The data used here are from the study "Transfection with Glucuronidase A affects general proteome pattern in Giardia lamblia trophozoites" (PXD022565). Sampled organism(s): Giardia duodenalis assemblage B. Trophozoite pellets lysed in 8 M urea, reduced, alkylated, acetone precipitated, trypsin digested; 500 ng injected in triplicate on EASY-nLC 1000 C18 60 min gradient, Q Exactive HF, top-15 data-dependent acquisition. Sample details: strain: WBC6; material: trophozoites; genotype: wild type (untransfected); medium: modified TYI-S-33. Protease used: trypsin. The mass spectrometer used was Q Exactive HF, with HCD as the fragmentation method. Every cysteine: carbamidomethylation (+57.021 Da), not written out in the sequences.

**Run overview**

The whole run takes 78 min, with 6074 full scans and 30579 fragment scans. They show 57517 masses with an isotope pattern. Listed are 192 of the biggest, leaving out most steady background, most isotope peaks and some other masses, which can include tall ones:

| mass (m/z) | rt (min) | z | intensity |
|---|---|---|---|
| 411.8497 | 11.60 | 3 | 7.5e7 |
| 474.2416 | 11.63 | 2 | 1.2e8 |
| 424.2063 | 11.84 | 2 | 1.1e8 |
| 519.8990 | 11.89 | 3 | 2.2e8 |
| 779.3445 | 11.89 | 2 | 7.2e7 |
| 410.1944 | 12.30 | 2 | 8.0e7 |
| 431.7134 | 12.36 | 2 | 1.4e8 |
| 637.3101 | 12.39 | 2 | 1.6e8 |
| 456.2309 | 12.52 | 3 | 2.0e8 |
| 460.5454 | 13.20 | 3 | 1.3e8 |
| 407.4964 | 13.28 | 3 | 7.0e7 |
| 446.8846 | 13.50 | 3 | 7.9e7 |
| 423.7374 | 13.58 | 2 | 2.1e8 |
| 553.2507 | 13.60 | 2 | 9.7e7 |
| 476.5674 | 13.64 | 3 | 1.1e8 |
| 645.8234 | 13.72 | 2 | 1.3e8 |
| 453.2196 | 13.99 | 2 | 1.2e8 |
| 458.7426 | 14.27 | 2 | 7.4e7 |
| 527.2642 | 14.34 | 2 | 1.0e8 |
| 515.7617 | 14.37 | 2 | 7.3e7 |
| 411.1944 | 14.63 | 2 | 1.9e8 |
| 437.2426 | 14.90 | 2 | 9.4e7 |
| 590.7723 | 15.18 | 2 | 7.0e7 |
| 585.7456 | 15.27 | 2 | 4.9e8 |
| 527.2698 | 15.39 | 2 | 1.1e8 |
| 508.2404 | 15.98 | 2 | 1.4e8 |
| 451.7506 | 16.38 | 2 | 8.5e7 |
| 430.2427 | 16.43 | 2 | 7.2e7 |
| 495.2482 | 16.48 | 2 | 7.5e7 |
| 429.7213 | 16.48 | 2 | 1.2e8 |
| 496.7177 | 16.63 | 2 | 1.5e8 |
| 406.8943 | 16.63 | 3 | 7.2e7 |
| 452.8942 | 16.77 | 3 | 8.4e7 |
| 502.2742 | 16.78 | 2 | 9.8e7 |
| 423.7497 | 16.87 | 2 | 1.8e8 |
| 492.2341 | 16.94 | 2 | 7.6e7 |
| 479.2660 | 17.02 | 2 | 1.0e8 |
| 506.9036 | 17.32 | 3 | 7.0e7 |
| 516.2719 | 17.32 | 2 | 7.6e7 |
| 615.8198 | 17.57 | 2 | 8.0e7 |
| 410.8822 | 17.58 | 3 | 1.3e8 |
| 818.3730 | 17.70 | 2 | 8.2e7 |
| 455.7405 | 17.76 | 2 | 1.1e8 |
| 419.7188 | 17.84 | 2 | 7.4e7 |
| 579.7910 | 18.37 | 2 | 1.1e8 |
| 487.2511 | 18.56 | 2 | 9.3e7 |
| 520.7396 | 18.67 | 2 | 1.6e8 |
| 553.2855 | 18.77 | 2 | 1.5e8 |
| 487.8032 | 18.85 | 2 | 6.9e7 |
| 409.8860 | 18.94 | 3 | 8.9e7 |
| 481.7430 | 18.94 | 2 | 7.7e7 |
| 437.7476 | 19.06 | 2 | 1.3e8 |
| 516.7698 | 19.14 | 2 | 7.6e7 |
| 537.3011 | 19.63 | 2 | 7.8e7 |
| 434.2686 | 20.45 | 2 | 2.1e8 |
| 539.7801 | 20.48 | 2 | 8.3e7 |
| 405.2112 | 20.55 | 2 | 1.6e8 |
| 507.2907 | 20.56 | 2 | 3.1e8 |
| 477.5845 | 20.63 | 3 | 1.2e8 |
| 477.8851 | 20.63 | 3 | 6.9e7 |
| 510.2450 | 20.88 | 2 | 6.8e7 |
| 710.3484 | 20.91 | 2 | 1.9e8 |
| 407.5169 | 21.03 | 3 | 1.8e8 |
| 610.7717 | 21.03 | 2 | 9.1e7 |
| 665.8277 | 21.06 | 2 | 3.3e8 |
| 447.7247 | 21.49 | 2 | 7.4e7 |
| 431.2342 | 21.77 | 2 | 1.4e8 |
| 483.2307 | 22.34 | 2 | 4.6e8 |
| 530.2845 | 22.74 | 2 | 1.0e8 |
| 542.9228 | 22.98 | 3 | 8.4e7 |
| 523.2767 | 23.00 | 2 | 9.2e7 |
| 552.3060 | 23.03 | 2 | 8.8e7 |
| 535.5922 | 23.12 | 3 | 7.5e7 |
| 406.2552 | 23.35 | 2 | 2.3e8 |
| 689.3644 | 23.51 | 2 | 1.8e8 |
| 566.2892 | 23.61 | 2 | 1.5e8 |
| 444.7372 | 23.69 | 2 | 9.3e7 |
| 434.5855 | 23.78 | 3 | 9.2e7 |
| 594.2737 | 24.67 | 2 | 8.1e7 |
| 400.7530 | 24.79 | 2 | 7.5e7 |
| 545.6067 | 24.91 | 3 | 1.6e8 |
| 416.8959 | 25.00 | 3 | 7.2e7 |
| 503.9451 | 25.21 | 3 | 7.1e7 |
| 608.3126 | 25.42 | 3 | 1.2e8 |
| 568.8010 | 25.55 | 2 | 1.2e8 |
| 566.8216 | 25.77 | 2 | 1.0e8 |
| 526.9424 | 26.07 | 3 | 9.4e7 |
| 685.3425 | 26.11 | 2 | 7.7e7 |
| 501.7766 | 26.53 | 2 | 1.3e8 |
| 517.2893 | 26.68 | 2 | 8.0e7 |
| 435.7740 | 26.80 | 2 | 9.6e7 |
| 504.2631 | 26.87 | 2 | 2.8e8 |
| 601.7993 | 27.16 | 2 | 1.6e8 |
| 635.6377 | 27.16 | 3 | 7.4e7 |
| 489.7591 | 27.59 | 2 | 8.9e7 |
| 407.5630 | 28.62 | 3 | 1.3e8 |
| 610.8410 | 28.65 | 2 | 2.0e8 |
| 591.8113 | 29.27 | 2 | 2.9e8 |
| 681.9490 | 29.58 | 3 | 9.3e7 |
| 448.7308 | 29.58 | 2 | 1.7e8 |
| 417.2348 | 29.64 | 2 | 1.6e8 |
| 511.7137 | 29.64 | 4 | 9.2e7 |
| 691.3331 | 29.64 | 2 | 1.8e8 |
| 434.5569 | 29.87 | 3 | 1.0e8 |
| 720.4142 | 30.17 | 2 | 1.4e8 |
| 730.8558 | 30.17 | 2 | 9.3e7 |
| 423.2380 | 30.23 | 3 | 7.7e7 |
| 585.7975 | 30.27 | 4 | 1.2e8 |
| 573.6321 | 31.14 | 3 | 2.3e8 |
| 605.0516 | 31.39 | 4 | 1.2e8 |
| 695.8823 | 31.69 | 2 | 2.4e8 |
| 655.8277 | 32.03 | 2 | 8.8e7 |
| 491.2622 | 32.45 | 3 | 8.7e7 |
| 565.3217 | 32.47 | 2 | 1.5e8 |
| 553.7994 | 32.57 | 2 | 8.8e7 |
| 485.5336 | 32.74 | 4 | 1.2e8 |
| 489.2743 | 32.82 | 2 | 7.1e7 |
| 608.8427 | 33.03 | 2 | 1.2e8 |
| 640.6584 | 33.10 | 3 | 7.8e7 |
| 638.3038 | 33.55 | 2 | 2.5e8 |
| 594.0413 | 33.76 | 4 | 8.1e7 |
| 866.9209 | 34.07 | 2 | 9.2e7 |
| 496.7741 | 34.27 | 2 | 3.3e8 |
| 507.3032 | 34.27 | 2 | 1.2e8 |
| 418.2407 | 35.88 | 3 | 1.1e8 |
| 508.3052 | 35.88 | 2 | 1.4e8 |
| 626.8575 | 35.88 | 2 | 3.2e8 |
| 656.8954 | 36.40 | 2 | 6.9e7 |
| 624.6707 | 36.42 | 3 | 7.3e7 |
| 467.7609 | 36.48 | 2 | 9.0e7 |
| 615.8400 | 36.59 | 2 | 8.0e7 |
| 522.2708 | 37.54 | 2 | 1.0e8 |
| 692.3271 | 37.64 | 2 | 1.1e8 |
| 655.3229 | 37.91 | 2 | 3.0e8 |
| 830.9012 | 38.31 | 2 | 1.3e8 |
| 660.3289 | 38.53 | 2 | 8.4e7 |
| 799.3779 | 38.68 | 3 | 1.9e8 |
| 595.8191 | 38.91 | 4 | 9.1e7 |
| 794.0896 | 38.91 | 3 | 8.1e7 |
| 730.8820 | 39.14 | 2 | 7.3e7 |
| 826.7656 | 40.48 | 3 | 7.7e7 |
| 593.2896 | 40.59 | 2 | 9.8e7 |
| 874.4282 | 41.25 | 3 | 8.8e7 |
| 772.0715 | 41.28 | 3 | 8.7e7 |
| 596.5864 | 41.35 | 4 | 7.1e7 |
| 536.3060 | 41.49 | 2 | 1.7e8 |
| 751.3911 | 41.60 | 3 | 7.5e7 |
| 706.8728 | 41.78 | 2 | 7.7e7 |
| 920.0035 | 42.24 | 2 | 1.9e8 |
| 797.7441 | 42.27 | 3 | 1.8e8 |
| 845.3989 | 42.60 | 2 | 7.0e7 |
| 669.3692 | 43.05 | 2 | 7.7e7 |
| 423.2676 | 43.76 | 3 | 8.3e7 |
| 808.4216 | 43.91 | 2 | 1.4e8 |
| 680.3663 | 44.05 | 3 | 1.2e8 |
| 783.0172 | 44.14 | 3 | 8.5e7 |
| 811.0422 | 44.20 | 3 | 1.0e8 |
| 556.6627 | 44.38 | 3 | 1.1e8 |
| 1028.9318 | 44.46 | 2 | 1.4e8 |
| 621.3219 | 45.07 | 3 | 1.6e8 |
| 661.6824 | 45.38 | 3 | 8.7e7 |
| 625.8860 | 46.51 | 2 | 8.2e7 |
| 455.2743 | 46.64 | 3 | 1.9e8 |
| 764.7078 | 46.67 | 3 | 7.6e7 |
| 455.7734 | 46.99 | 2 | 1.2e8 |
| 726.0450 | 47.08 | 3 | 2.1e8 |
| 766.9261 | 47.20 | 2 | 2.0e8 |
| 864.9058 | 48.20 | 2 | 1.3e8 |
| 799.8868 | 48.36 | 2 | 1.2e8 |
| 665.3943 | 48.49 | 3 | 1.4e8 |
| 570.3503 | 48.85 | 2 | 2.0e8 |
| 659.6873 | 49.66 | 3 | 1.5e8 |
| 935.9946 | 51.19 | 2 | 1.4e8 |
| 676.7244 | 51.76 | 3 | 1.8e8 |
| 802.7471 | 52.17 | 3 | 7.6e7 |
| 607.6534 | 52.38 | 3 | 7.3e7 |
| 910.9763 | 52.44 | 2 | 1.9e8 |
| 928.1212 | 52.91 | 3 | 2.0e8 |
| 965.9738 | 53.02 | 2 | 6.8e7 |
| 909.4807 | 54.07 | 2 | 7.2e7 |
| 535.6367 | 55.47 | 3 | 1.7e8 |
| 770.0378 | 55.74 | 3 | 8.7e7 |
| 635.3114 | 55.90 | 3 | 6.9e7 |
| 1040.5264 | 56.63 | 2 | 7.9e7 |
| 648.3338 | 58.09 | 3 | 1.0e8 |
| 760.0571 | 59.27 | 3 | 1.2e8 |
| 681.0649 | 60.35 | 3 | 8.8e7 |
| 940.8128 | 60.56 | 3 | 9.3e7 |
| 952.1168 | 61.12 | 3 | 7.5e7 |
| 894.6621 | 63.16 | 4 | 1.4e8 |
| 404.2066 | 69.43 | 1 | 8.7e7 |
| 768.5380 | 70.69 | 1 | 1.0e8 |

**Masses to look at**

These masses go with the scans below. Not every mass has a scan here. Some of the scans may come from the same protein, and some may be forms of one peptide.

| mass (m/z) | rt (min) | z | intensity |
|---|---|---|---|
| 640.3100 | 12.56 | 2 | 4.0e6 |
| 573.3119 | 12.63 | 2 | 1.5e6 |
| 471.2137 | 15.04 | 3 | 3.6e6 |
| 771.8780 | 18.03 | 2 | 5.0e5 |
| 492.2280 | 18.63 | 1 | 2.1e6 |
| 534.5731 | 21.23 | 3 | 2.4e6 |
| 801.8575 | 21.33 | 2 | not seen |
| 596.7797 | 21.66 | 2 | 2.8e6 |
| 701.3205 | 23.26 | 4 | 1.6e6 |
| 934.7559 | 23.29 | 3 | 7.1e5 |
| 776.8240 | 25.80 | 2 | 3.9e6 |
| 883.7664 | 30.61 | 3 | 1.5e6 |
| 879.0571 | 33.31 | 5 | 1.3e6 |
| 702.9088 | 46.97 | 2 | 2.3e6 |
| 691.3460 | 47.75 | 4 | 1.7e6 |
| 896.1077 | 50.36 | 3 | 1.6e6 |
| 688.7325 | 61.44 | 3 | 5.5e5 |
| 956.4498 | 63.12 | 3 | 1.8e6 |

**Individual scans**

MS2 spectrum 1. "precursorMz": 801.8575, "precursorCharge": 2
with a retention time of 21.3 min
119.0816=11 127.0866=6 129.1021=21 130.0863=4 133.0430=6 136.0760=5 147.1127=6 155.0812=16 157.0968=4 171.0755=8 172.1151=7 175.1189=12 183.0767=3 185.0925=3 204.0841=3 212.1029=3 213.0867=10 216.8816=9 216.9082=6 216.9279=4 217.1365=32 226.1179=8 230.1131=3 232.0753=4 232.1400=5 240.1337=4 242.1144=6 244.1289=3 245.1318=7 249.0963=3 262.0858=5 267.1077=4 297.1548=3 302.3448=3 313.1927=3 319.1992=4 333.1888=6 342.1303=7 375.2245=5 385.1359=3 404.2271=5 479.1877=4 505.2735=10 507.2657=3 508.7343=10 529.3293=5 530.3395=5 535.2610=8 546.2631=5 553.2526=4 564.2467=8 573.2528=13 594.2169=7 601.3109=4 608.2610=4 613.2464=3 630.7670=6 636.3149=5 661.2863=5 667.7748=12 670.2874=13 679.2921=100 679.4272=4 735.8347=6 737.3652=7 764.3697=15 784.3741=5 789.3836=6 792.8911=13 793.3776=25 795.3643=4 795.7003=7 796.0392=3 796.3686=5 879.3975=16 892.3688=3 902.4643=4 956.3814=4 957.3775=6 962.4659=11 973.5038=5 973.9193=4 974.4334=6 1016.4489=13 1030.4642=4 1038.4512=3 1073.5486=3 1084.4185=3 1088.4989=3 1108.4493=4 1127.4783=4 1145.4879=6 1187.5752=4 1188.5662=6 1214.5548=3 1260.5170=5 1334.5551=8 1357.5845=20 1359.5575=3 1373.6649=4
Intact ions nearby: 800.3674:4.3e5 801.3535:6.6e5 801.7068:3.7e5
Peak assignments: y_1 175.1189, y_2 232.1400, y_3 333.1888, y_4 404.2271, y_5 505.2735, y_6 636.3149, y_7 764.3697, y_8 879.3975, y_9 1016.4489, y_9²⁺ 508.7343, y_10 1145.4879, y_10²⁺ 573.2528, y_11 1260.5170, y_11²⁺ 630.7670, y_12 1357.5845, y_12²⁺ 679.2921, y_13²⁺ 735.8347, b_2 245.1318, y_10-H2O 1127.4783, y_10-H2O²⁺ 564.2467, y_12-H2O²⁺ 670.2874, a_2 217.1365, PD-CO internal 185.0925, ATG-H2O internal 212.1029, PD internal 213.0867, ATG internal 230.1131, EH-H2O internal 249.0963, EH internal 267.1077, PDE internal 342.1303, PDEH internal 479.1877, PDEHD internal 594.2169
Candidates, best first: {"MLPDEHDQMTATGR via the M+1 peak": "very strong, 99%"}

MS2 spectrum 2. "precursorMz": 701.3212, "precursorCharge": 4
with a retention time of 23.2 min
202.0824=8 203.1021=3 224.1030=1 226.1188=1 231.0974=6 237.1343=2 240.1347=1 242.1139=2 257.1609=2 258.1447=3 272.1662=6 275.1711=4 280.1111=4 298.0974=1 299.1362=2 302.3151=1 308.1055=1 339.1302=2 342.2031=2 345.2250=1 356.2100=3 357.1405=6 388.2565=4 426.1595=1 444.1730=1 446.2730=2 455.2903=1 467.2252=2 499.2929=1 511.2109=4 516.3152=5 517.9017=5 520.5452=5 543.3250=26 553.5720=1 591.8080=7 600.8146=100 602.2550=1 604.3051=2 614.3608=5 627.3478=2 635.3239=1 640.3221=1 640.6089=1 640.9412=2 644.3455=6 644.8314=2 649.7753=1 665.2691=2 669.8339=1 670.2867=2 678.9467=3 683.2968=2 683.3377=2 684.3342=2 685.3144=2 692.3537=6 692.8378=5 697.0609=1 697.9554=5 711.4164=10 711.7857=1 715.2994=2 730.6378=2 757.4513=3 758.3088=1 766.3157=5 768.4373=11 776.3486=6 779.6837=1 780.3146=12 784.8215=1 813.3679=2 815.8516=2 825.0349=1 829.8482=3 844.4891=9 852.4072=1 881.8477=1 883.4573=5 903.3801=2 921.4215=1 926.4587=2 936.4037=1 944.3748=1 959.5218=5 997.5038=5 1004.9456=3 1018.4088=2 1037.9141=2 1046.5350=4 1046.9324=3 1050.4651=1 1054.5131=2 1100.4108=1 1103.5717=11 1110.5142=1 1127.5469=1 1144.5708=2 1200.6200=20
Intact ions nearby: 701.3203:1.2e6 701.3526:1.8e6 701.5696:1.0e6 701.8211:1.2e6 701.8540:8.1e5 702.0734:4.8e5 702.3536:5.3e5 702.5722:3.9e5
Peak assignments: y_3 345.2250, y_4 446.2730, y_5 543.3250, y_5²⁺ 272.1662, y_6 614.3608, y_7 711.4164, y_7²⁺ 356.2100, y_8 768.4373, y_9 883.4573, y_10 997.5038, y_11 1144.5708, y_23³⁺ 825.0349, b_2 231.0974, b_4 467.2252, b_10 1100.4108, b_13²⁺ 711.7857, b_14²⁺ 780.3146, b_14³⁺ 520.5452, b_15²⁺ 829.8482, b_15³⁺ 553.5720, b_16²⁺ 903.3801, b_17³⁺ 640.6089, b_18³⁺ 678.9467, b_19³⁺ 697.9554, y_11-NH3 1127.5469, b_19-NH3²⁺ 1037.9141, a_2 203.1021, prec-NH3⁴⁺ 697.0609, GPA internal 226.1188, b_17³⁺ isotope 640.9412
Candidates, best first: {"TEVHCANCGAHQGHVFNDGPAPTGLR": "very strong, 99%"}
Probable second peptide in the scan: NSPGSDSLQQLQK (2+, m/z 701.35): b_2 202.0824, y_2 275.1711, b_3 299.1362, y_3 388.2565, y_4 516.3152, y_6 757.4513, y_7 844.4891, y_8 959.5218, y_10 1103.5717, y_11 1200.6200

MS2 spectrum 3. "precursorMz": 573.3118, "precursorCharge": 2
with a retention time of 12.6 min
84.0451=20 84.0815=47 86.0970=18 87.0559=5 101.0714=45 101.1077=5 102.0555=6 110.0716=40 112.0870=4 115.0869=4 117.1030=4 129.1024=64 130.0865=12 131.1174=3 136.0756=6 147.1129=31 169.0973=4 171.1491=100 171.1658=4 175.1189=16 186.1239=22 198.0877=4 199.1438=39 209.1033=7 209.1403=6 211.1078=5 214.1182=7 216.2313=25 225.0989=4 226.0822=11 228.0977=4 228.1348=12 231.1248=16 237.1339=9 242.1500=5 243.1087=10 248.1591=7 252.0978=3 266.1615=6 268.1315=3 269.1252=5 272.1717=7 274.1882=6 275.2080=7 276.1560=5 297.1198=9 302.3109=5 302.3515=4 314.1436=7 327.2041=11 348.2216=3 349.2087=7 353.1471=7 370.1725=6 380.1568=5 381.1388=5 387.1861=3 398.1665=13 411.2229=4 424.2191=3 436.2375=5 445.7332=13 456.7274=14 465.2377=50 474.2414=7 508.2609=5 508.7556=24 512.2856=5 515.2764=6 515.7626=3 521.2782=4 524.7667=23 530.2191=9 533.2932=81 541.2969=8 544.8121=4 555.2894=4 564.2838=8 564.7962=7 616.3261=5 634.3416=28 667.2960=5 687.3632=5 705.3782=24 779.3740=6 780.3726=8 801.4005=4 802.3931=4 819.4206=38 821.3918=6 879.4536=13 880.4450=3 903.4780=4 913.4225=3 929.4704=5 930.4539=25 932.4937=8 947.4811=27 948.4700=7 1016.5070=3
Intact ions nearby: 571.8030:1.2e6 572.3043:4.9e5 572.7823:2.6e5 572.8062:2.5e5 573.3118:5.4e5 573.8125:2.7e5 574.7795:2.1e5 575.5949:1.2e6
Peak assignments: y_1 147.1129, y_2 248.1591, y_3 349.2087, y_4 436.2375, y_5 533.2932, y_6 634.3416, y_7 705.3782, y_8 819.4206, y_9 947.4811, y_9²⁺ 474.2414, b_2 199.1438, b_3 327.2041, b_5 512.2856, y_1-H2O 129.1024, y_1-NH3 130.0865, y_5-H2O 515.2764, y_6-H2O 616.3261, y_7-H2O 687.3632, y_8-NH3 802.3931, y_9-H2O 929.4704, y_9-NH3 930.4539, y_9-H2O²⁺ 465.2377, b_4-NH3 424.2191, b_9-H2O 880.4450, a_2 171.1491, prec-NH3²⁺ 564.7962, VQ internal 228.1348, QN internal 243.1087, QNA internal 314.1436, TPST internal 387.1861, imm. Q-NH3 84.0451, imm. K-NH3 84.0815, imm. N 87.0559, imm. Q 101.0714, imm. K 101.1077
Candidates, best first: {"VVQNATPSTTK": "very strong, 99%"}

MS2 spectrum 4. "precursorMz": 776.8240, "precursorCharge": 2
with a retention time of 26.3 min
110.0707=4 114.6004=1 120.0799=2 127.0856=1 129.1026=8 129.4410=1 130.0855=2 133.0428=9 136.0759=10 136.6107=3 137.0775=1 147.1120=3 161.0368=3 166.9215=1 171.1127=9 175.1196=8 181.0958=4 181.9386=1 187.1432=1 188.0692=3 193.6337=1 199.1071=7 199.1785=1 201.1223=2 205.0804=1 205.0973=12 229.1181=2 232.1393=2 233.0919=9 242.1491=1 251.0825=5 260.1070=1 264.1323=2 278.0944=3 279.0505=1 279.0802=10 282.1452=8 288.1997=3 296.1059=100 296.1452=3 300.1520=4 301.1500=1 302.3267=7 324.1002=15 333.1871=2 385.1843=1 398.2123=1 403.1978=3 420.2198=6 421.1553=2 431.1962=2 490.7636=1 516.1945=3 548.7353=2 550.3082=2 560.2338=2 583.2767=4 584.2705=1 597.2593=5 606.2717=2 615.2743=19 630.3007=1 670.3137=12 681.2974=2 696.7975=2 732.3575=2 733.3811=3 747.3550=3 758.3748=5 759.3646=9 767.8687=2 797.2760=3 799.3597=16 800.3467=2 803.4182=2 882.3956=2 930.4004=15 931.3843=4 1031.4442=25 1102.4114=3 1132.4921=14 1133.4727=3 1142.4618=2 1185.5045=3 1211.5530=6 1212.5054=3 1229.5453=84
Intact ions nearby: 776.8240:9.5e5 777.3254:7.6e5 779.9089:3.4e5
Peak assignments: y_1 175.1196, y_2 232.1393, y_3 333.1871, y_4 420.2198, y_5 583.2767, y_6 670.3137, y_7 799.3597, y_8 930.4004, y_9 1031.4442, y_10 1132.4921, y_11 1229.5453, y_11²⁺ 615.2743, y_12²⁺ 696.7975, b_2 324.1002, b_3 421.1553, y_4-NH3 403.1978, y_11-NH3 1212.5054, y_11-H2O²⁺ 606.2717, a_1 133.0428, a_2 296.1059, PT-CO internal 171.1127, PT-H2O internal 181.0958, PT internal 199.1071, PTTM internal 431.1962, PTTME internal 560.2338, imm. Y 136.0759, imm. Y isotope 137.0775
Candidates, best first: {"CYPTTMESYSTGR": "very strong, 99%"}

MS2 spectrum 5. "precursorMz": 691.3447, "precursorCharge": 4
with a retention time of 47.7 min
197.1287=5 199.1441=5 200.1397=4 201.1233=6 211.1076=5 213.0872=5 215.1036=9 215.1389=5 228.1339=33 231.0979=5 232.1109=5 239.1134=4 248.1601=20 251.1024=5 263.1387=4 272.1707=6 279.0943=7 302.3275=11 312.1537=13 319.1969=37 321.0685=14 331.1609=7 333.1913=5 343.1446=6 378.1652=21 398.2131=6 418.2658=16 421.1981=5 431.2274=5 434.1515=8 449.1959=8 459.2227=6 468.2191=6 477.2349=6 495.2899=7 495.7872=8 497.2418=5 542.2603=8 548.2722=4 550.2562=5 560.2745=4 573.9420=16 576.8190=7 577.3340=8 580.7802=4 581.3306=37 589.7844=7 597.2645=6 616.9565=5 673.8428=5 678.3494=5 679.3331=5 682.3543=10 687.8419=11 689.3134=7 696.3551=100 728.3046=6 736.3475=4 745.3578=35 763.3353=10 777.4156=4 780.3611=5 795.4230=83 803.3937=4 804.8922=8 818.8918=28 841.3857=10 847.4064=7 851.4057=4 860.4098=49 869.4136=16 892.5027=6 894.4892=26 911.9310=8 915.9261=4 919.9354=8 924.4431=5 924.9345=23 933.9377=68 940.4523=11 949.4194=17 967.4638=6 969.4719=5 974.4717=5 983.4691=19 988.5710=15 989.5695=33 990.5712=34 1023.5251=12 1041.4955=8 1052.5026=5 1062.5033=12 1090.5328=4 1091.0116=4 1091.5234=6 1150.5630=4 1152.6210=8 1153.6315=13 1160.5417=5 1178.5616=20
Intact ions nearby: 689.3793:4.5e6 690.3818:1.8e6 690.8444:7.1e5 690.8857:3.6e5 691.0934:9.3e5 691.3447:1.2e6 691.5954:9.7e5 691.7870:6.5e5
Peak assignments: y_2 248.1601, y_3 319.1969, y_4 418.2658, y_5 581.3306, y_6 696.3551, y_7 795.4230, y_7²⁺ 398.2131, y_8 894.4892, y_9 1023.5251, y_18³⁺ 678.3494, b_3 331.1609, b_4 468.2191, b_5 597.2645, b_6 728.3046, b_7 841.3857, b_7²⁺ 421.1981, b_8 940.4523, b_9 1041.4955, b_10 1178.5616, b_10²⁺ 589.7844, b_12²⁺ 687.8419, b_13²⁺ 745.3578, b_13³⁺ 497.2418, b_14²⁺ 818.8918, b_15²⁺ 869.4136, b_16²⁺ 933.9377, b_17²⁺ 983.4691, y_4-NH3²⁺ 201.1233, y_6-NH3 679.3331, y_7-H2O 777.4156, b_10-H2O 1160.5417, b_10-H2O²⁺ 580.7802, b_13-H2O²⁺ 736.3475, b_15-H2O²⁺ 860.4098, b_16-H2O²⁺ 924.9345, b_17-H2O²⁺ 974.4717, a_10 1150.5630, PV internal 197.1287, VV internal 199.1441, TE-H2O internal 213.0872, VD internal 215.1036, TE internal 231.0979, TH internal 239.1134, YV internal 263.1387, PVD internal 312.1537, FTE internal 378.1652, PVDF internal 459.2227, FTEV internal 477.2349, PVDFT internal 560.2745, PVDFTE internal 689.3134
Candidates, best first: {"KSDHEMLVTHPVDFTEVVDYVATK via the M+2 peak": "very strong, 99%"}

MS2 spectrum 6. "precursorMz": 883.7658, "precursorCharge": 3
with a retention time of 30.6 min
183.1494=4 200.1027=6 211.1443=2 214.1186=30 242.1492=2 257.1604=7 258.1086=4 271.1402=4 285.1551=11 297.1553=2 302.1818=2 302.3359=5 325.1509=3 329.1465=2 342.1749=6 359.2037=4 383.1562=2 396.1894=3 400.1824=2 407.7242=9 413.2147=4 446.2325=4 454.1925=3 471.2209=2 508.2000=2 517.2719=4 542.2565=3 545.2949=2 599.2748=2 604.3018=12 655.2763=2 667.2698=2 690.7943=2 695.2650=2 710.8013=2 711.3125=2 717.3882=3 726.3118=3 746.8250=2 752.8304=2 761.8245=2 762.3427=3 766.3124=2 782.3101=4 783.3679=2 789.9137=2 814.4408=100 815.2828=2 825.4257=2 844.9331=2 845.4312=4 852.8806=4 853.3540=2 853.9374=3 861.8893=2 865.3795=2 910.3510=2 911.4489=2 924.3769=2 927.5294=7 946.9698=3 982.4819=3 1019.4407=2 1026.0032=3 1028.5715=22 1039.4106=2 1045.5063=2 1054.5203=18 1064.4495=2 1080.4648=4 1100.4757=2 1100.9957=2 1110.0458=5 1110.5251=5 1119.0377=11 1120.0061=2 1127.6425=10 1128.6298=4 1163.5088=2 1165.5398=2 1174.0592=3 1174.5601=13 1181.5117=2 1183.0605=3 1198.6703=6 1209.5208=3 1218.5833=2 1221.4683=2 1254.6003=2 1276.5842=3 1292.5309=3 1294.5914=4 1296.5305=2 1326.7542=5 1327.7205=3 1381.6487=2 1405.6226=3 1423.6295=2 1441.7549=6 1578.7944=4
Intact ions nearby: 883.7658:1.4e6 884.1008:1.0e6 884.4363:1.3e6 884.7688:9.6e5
Peak assignments: y_3 359.2037, y_4 446.2325, y_5 517.2719, y_6 604.3018, y_7 717.3882, y_8 814.4408, y_8²⁺ 407.7242, y_9 927.5294, y_10 1028.5715, y_11 1127.6425, y_12 1198.6703, y_13 1326.7542, y_14 1441.7549, y_15 1578.7944, y_15²⁺ 789.9137, y_16²⁺ 853.9374, y_17²⁺ 911.4489, y_18²⁺ 946.9698, y_19²⁺ 982.4819, y_20²⁺ 1026.0032, y_21²⁺ 1054.5203, y_22²⁺ 1119.0377, y_23²⁺ 1183.0605, y_24²⁺ 1218.5833, b_3 214.1186, b_4 285.1551, b_5 413.2147, b_6 542.2565, b_7 599.2748, b_15²⁺ 726.3118, b_16²⁺ 761.8245, b_18²⁺ 861.8893, y_3-NH3 342.1749, y_16-H2O²⁺ 844.9331, y_16-NH3²⁺ 845.4312, y_21-H2O²⁺ 1045.5063, y_22-H2O²⁺ 1110.0458, y_22-NH3²⁺ 1110.5251, y_23-H2O²⁺ 1174.0592, y_23-NH3²⁺ 1174.5601, b_5-NH3 396.1894, b_16-H2O²⁺ 752.8304, b_18-H2O²⁺ 852.8806, a_4 257.1604, IP-CO internal 183.1494, AQ internal 200.1027, IP internal 211.1443, QE internal 258.1086, AAQ internal 271.1402, AQE internal 329.1465, AAQE internal 400.1824
Candidates, best first: {"AAAAQEGSAADQHDQAVTIPISASPSR": "very strong, 99%"}

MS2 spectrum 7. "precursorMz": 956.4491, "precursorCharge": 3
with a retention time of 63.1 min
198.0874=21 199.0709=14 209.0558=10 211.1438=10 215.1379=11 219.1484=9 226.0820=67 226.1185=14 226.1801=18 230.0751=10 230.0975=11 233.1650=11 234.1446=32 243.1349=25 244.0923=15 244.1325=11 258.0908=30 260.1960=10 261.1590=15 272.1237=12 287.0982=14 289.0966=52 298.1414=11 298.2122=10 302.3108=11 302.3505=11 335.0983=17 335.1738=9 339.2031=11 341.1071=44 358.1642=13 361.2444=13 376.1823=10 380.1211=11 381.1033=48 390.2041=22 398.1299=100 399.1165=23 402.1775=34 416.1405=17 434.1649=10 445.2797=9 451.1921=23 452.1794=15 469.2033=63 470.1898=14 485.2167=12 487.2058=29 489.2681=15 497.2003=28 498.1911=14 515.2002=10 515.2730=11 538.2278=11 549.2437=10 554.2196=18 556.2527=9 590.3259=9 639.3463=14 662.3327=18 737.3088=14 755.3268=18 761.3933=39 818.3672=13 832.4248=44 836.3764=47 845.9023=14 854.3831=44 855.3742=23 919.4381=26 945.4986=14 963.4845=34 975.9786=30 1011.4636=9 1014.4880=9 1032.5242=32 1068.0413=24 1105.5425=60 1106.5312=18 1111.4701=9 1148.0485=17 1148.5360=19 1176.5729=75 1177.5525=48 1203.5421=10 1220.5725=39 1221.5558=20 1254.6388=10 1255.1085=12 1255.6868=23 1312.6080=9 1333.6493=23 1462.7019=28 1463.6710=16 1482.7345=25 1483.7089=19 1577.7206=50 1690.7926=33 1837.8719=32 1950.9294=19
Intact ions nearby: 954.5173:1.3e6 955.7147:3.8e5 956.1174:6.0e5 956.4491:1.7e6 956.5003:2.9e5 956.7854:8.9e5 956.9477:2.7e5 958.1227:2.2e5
Peak assignments: y_2 234.1446, y_5 590.3259, y_7 761.3933, y_8 832.4248, y_9 945.4986, y_10 1105.5425, y_11 1220.5725, y_12 1333.6493, y_13 1462.7019, y_14 1577.7206, y_15 1690.7926, y_15²⁺ 845.9023, y_16 1837.8719, y_16²⁺ 919.4381, y_17 1950.9294, y_17²⁺ 975.9786, y_18²⁺ 1032.5242, y_19²⁺ 1068.0413, y_20²⁺ 1148.0485, y_21²⁺ 1176.5729, b_2 244.0923, b_4 416.1405, b_5 515.2002, y_11-NH3 1203.5421, b_2-H2O 226.0820, b_3-H2O 341.1071, b_4-H2O 398.1299, b_4-NH3 399.1165, b_5-H2O 497.2003, b_5-NH3 498.1911, b_6-H2O 554.2196, b_10-H2O 1011.4636, EI-CO internal 215.1379, ND internal 230.0751, LF-CO internal 233.1650, EI internal 243.1349, LF internal 261.1590, DGV internal 272.1237, NDG internal 287.0982, GCA internal 289.0966, AIL internal 298.2122, GCAI internal 402.1775, AILF internal 445.2797, LFID internal 489.2681
Candidates, best first: {"ENDGVGCAILFIDEIDCIAGNRAESK via the M+1 peak": "very strong, 99%"}

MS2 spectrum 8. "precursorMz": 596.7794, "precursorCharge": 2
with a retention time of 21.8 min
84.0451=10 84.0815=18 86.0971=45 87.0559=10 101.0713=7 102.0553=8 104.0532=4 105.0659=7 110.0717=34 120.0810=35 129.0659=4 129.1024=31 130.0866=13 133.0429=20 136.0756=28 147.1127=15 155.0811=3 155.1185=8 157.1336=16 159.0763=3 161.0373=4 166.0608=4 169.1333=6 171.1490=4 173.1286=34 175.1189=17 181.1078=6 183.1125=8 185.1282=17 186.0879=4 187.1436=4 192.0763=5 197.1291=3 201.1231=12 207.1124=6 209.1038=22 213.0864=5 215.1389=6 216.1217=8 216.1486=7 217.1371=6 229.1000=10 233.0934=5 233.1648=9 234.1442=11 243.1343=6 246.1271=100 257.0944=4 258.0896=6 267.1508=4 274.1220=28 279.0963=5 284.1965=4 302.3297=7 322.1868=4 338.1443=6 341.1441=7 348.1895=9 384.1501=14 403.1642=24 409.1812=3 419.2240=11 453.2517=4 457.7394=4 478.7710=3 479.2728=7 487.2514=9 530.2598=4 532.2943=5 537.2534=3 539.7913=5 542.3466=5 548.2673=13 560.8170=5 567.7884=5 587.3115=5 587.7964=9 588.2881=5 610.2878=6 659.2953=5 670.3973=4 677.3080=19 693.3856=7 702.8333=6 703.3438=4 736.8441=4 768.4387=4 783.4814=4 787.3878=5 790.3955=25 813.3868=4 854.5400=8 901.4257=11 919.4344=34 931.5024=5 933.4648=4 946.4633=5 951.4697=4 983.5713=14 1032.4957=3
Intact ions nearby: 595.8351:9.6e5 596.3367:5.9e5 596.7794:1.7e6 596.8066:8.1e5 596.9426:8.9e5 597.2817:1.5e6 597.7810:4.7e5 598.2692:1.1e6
Peak assignments: y_1 147.1127, y_2 234.1442, y_3 348.1895, y_4 419.2240, y_5 548.2673, y_6 677.3080, y_7 790.3955, y_8 919.4344, b_2 274.1220, b_3 403.1642, y_1-H2O 129.1024, y_1-NH3 130.0866, y_5-H2O 530.2598, y_6-H2O 659.2953, y_8-H2O 901.4257, a_1 133.0429, a_2 246.1271, imm. E-H2O 84.0451, imm. K-NH3 84.0815, imm. L/I 86.0971, imm. N 87.0559, imm. E 102.0553
Candidates, best first: {"CLELEEANSK": "very strong, 99%"}

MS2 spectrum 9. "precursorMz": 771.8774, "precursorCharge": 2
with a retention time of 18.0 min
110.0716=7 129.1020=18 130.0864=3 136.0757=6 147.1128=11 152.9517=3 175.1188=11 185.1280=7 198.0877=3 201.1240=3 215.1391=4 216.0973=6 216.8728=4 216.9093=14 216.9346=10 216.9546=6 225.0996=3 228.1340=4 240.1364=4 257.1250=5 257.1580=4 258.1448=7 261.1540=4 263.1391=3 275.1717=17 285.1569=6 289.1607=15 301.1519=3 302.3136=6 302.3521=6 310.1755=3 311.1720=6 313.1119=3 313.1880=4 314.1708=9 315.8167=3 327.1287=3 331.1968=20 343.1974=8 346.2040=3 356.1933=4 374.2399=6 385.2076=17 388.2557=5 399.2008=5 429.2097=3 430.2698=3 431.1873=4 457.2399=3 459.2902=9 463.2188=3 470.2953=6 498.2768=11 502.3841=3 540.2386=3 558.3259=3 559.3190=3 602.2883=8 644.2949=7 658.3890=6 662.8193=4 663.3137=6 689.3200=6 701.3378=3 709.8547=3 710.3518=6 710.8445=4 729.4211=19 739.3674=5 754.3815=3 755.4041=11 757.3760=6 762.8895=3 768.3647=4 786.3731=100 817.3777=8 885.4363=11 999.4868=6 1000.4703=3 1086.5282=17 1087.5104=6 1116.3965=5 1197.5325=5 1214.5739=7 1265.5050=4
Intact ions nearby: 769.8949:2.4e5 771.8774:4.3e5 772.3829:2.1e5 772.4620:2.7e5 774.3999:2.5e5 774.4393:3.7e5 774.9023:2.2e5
Peak assignments: y_1 175.1188, y_2 289.1607, y_5 602.2883, y_6 689.3200, y_7 786.3731, y_8 885.4363, y_9 999.4868, y_11 1214.5739, b_2 201.1240, b_4 457.2399, b_7 757.3760, y_7-H2O 768.3647, y_12-H2O²⁺ 662.8193, y_12-NH3²⁺ 663.3137, b_3-H2O 311.1720, b_7-H2O 739.3674, SNV internal 301.1519, QSNV internal 429.2097, SQQS internal 431.1873
Candidates, best first: {"ISQQSNVPSPTDNR": "very strong, 99%"}

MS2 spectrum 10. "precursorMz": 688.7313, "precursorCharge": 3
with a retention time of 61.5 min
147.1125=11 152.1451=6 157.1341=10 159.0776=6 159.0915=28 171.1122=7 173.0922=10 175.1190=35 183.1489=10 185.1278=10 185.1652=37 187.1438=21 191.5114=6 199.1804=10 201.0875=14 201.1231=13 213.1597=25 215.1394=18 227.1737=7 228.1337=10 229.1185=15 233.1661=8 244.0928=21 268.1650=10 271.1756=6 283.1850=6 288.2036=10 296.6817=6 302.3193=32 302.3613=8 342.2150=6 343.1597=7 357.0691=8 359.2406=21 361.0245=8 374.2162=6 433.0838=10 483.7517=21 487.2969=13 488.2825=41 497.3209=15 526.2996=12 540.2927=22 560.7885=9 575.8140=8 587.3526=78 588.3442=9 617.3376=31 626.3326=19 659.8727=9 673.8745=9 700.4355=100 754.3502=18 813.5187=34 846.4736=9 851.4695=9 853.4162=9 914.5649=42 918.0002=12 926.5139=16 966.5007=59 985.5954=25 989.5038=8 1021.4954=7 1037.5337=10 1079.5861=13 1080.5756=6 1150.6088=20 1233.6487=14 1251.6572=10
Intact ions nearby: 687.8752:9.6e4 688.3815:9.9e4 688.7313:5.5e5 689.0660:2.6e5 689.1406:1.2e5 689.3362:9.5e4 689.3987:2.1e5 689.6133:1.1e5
Peak assignments: y_1 175.1190, y_2 288.2036, y_3 359.2406, y_4 488.2825, y_5 587.3526, y_6 700.4355, y_7 813.5187, y_8 914.5649, y_9 985.5954, y_16²⁺ 926.5139, b_2 213.1597, b_4 497.3209, b_7 851.4695, b_8 966.5007, b_8²⁺ 483.7517, b_9 1079.5861, b_9²⁺ 540.2927, b_10 1150.6088, b_10²⁺ 575.8140, b_11 1251.6572, b_11²⁺ 626.3326, y_2-NH3 271.1756, y_3-NH3 342.2150, y_16-NH3²⁺ 918.0002, b_11-H2O 1233.6487, b_11-H2O²⁺ 617.3376, b_12-H2O²⁺ 673.8745, a_2 185.1652, LA-CO internal 157.1341, AT internal 173.0922, LA internal 185.1278, TL-CO internal 187.1438, LL-CO internal 199.1804, EA internal 201.0875, DL-CO internal 201.1231, TL internal 215.1394, LL internal 227.1737, VQ internal 228.1337, DL internal 229.1185, QD internal 244.0928
Candidates, best first: {"IVQRPEQDLATLLVEALR": "very strong, 99%"}

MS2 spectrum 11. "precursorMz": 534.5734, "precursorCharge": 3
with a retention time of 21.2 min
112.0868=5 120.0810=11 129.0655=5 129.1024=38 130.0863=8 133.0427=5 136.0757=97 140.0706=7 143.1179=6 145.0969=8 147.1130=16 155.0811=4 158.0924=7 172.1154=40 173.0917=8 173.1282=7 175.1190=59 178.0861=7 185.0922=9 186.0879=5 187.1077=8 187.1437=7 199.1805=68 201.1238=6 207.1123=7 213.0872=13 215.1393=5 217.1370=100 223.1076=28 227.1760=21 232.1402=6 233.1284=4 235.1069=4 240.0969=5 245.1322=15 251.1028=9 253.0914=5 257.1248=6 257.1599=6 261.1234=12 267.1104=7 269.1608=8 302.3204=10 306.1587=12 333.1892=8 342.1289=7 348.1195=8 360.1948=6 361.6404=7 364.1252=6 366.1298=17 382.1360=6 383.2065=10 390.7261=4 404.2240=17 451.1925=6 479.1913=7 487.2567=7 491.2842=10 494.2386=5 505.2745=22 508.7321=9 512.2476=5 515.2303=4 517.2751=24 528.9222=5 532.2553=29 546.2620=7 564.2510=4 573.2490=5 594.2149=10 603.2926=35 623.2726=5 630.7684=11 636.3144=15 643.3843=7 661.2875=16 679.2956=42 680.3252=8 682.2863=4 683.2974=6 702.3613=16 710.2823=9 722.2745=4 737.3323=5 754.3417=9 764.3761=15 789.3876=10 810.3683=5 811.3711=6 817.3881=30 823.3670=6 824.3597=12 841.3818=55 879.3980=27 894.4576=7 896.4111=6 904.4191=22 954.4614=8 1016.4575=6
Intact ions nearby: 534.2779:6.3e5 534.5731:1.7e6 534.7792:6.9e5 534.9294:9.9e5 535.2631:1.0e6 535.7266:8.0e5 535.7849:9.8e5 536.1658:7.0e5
Peak assignments: y_1 175.1190, y_2 232.1402, y_3 333.1892, y_4 404.2240, y_5 505.2745, y_6 636.3144, y_7 764.3761, y_8 879.3980, y_9 1016.4575, y_9²⁺ 508.7321, y_10²⁺ 573.2490, y_11²⁺ 630.7684, y_12²⁺ 679.2956, b_2 245.1322, y_1-NH3 158.0924, y_5-H2O 487.2567, y_10-H2O²⁺ 564.2510, a_2 217.1370, PDE internal 342.1289, DEH-H2O internal 364.1252, DEH internal 382.1360, PDEH internal 479.1913, PDEHD internal 594.2149, PDEHDQ internal 722.2745, imm. R-NH3 112.0868
Candidates, best first: {"MLPDEHDQMTATGR": "very strong, 99%"}
Probable second peptide in the scan: LLSNQENHI (2+, m/z 534.28): b_2 227.1760, y_2 269.1608, y_3 383.2065, y_4 512.2476, y_7 841.3818, y_8 954.4614

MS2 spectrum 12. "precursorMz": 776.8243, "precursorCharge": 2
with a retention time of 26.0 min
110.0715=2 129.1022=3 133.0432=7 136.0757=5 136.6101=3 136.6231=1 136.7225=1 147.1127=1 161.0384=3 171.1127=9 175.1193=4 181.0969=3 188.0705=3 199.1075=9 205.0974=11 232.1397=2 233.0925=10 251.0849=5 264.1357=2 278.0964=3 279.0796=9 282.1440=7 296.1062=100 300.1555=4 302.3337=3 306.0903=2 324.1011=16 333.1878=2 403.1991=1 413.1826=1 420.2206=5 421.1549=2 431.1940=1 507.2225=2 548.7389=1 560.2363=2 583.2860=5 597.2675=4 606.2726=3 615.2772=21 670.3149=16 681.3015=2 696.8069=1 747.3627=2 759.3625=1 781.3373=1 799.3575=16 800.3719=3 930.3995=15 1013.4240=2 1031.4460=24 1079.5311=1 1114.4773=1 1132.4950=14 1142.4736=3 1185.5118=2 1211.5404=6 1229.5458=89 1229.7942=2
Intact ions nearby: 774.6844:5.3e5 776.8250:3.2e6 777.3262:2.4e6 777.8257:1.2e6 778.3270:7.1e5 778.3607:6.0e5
Same precursor as scan 4 and at about the same time. The peaks in common include scan 4's y_6, y_7, y_8, y_9, y_10, y_11, y_11²⁺ and y_12²⁺.
Peak assignments: y_1 175.1193, y_2 232.1397, y_3 333.1878, y_4 420.2206, y_5 583.2860, y_6 670.3149, y_7 799.3575, y_8 930.3995, y_9 1031.4460, y_10 1132.4950, y_11 1229.5458, y_11²⁺ 615.2772, y_12²⁺ 696.8069, b_2 324.1011, b_3 421.1549, y_9-H2O²⁺ 507.2225, y_10-H2O 1114.4773, y_11-H2O 1211.5404, y_11-H2O²⁺ 606.2726, b_2-H2O 306.0903, a_1 133.0432, a_2 296.1062, PT-CO internal 171.1127, PT-H2O internal 181.0969, PT internal 199.1075, PTT-H2O internal 282.1440, PTT internal 300.1555, PTTM internal 431.1940, PTTME internal 560.2363, imm. Y 136.0757
Candidates, best first: {"CYPTTMESYSTGR": "very strong, 99%"}

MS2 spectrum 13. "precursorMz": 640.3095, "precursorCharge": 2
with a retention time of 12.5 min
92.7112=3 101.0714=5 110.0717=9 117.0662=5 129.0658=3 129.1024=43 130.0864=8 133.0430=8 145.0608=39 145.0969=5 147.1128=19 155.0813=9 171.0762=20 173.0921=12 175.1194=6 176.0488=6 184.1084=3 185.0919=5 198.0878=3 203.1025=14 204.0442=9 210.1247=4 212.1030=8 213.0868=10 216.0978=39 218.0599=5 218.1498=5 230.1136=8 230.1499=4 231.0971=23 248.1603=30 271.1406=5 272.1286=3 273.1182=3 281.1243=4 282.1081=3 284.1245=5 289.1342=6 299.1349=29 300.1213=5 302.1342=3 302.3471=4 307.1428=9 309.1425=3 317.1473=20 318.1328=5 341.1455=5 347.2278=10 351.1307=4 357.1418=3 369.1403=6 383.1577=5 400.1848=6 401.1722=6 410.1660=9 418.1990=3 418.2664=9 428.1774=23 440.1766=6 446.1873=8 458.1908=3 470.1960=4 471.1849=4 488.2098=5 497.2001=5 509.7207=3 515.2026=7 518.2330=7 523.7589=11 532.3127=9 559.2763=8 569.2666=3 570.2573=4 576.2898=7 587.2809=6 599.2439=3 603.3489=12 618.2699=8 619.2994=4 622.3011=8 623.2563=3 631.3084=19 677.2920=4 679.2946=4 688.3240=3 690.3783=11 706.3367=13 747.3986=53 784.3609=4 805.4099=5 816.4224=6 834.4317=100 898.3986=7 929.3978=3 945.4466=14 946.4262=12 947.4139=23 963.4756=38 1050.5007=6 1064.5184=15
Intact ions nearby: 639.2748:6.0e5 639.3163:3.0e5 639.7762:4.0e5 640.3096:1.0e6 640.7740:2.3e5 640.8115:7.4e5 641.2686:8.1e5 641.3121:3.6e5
Peak assignments: y_1 147.1128, y_2 248.1603, y_3 347.2278, y_4 418.2664, y_5 532.3127, y_6 603.3489, y_7 690.3783, y_8 747.3986, y_9 834.4317, y_10 963.4756, y_11 1064.5184, b_2 145.0608, b_3 216.0978, b_4 317.1473, b_5 446.1873, y_1-H2O 129.1024, y_1-NH3 130.0864, y_2-H2O 230.1499, y_9-H2O 816.4224, y_11-H2O²⁺ 523.7589, y_12-H2O²⁺ 559.2763, b_3-H2O 198.0878, b_4-H2O 299.1349, b_5-H2O 428.1774, a_2 117.0662, prec-H2O²⁺ 631.3084, GA-CO internal 101.0714, GA internal 129.0658, AT-CO internal 145.0969, AT-H2O internal 155.0813, AT internal 173.0921, TE-CO internal 203.1025, GAT-H2O internal 212.1030, TE-H2O internal 213.0868, GAT internal 230.1136, TE internal 231.0971, SAN internal 273.1182, ATE-H2O internal 284.1245, ATE internal 302.1342
Candidates, best first: {"SGATESGSANAVTK": "very strong, 99%"}

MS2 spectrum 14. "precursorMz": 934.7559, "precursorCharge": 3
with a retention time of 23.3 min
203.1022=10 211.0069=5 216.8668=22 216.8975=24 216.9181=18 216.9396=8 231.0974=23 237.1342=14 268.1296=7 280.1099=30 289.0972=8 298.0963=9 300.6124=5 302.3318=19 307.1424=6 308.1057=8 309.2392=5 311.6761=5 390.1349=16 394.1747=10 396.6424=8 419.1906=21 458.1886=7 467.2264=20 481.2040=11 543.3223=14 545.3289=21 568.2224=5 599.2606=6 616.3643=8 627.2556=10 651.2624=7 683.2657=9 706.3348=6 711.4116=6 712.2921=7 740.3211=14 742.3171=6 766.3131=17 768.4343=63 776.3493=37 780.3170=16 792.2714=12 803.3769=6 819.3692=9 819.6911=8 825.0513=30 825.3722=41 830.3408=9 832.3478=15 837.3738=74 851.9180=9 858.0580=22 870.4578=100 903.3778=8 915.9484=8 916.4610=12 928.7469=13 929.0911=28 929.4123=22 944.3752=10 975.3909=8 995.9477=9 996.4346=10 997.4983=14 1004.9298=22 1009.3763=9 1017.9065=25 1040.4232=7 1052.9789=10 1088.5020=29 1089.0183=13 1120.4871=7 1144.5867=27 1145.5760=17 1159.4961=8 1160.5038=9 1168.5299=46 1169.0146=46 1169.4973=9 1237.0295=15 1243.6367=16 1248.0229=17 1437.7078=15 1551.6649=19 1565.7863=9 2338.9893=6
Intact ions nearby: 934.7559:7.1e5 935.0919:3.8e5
The same neutral mass as scan 2, in a different charge state and at about the same time. Shared peaks include scan 2's b_4, b_14²⁺, b_16²⁺, y_5, y_7, y_8, y_10 and y_11.
Peak assignments: y_5 543.3223, y_7 711.4116, y_8 768.4343, y_10 997.4983, y_11 1144.5867, y_12 1243.6367, y_14 1437.7078, y_15 1565.7863, y_16²⁺ 851.9180, y_18²⁺ 915.9484, y_19²⁺ 995.9477, y_20²⁺ 1052.9789, y_21²⁺ 1088.5020, y_22²⁺ 1168.5299, y_23²⁺ 1237.0295, y_24³⁺ 858.0580, b_2 231.0974, b_4 467.2264, b_5 627.2556, b_12²⁺ 683.2657, b_14²⁺ 780.3170, b_16²⁺ 903.3778, b_18²⁺ 1017.9065, y_22-H2O²⁺ 1159.4961, b_22-H2O 2338.9893, a_2 203.1022, a_5 599.2606, prec-H2O³⁺ 928.7469, prec-NH3³⁺ 929.0911, CGA internal 289.0972
Candidates, best first: {"TEVHCANCGAHQGHVFNDGPAPTGLR": "very strong, 99%"}

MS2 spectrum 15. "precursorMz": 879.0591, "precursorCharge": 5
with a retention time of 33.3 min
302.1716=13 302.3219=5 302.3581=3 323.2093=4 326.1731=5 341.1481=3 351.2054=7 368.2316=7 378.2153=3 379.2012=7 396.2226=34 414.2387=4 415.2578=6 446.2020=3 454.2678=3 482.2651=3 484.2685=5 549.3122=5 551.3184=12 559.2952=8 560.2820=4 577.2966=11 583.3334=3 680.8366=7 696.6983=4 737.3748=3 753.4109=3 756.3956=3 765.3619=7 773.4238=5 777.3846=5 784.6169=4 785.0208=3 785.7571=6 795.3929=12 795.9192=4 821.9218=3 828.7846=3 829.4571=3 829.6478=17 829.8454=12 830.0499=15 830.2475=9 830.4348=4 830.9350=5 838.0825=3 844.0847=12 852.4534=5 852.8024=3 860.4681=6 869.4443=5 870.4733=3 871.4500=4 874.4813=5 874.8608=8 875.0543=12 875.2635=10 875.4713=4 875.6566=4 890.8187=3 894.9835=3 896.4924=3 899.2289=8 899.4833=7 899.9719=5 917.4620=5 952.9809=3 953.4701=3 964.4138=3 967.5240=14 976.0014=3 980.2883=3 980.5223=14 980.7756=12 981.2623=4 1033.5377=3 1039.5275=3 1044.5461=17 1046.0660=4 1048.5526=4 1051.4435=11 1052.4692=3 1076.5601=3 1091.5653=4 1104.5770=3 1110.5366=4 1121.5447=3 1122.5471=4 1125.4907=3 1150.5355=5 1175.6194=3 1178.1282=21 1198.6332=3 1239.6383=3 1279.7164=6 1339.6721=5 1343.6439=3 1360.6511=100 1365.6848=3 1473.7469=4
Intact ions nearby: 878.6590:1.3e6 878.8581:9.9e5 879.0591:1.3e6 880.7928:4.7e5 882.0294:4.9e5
Peak assignments: nothing assigned
Candidates, best first: not identified

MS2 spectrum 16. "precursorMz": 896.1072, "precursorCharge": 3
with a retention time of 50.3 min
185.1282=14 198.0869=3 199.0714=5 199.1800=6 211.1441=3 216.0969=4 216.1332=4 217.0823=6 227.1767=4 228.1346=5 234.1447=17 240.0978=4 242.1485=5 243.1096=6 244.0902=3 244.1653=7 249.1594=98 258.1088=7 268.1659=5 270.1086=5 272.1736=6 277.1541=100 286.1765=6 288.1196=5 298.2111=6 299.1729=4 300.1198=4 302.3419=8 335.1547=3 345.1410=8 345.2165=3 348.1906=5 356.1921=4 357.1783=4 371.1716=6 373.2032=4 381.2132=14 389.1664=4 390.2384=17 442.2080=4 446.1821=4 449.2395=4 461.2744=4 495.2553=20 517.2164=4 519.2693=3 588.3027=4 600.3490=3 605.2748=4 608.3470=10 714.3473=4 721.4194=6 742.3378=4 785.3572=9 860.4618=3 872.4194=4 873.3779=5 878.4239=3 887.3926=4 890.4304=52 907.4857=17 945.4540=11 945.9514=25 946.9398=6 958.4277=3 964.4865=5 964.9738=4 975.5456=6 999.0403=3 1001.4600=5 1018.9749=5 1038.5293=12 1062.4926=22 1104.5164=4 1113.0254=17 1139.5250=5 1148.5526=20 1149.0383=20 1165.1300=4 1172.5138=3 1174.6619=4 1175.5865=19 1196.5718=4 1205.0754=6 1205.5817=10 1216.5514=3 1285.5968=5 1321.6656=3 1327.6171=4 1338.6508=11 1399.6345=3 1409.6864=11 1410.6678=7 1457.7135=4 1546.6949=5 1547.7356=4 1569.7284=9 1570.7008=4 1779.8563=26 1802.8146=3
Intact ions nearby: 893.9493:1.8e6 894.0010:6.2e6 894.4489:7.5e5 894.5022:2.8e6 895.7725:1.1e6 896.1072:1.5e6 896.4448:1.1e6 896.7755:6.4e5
Peak assignments: y_2 234.1447, y_3 381.2132, y_4 495.2553, y_5 608.3470, y_6 721.4194, y_8 907.4857, y_9 1038.5293, y_10 1175.5865, y_10²⁺ 588.3027, y_11 1338.6508, y_12 1409.6864, y_13 1569.7284, y_13²⁺ 785.3572, y_15 1779.8563, y_15²⁺ 890.4304, y_17²⁺ 1018.9749, y_18²⁺ 1062.4926, y_19²⁺ 1113.0254, y_20²⁺ 1148.5526, y_21²⁺ 1205.0754, b_2 277.1541, b_3 390.2384, b_4 461.2744, y_2-H2O 216.1332, y_16-H2O²⁺ 945.4540, y_16-NH3²⁺ 945.9514, y_19-NH3²⁺ 1104.5164, y_20-H2O²⁺ 1139.5250, y_21-NH3²⁺ 1196.5718, a_2 249.1594, IA internal 185.1282, SE-H2O internal 199.0714, LI-CO internal 199.1800, PL internal 211.1441, SE internal 217.0823, LI internal 227.1767, IN internal 228.1346, EQ-H2O internal 240.0978, EQ internal 258.1088, IAT-H2O internal 268.1659, IAT internal 286.1765, LIA internal 298.2111, SEQ internal 345.1410, PLC internal 371.1716, ATSE internal 389.1664, PLCA internal 442.2080, PLCAY internal 605.2748, PLCAYH internal 742.3378, y_21²⁺ isotope 1205.5817
Candidates, best first: {"YLIATSEQPLCAYHMGEIINFSK via the M+1 peak": "very strong, 99%"}

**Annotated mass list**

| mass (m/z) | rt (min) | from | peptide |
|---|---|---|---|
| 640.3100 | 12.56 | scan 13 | SGATESGSANAVTK |
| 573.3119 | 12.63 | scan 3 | VVQNATPSTTK |
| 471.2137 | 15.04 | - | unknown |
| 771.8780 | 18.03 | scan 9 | ISQQSNVPSPTDNR |
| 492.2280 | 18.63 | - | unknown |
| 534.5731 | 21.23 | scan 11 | MLPDEHDQMTATGR |
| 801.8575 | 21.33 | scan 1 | MLPDEHDQMTATGR via the M+1 peak |
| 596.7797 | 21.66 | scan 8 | CLELEEANSK |
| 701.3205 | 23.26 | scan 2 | TEVHCANCGAHQGHVFNDGPAPTGLR |
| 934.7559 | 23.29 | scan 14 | TEVHCANCGAHQGHVFNDGPAPTGLR |
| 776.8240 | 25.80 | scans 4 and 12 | CYPTTMESYSTGR |
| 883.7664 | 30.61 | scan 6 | AAAAQEGSAADQHDQAVTIPISASPSR |
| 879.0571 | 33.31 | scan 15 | unknown |
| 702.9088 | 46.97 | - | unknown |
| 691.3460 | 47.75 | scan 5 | KSDHEMLVTHPVDFTEVVDYVATK via the M+2 peak |
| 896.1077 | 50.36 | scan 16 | YLIATSEQPLCAYHMGEIINFSK via the M+1 peak |
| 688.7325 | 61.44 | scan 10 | IVQRPEQDLATLLVEALR |
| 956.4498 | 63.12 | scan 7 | ENDGVGCAILFIDEIDCIAGNRAESK via the M+1 peak |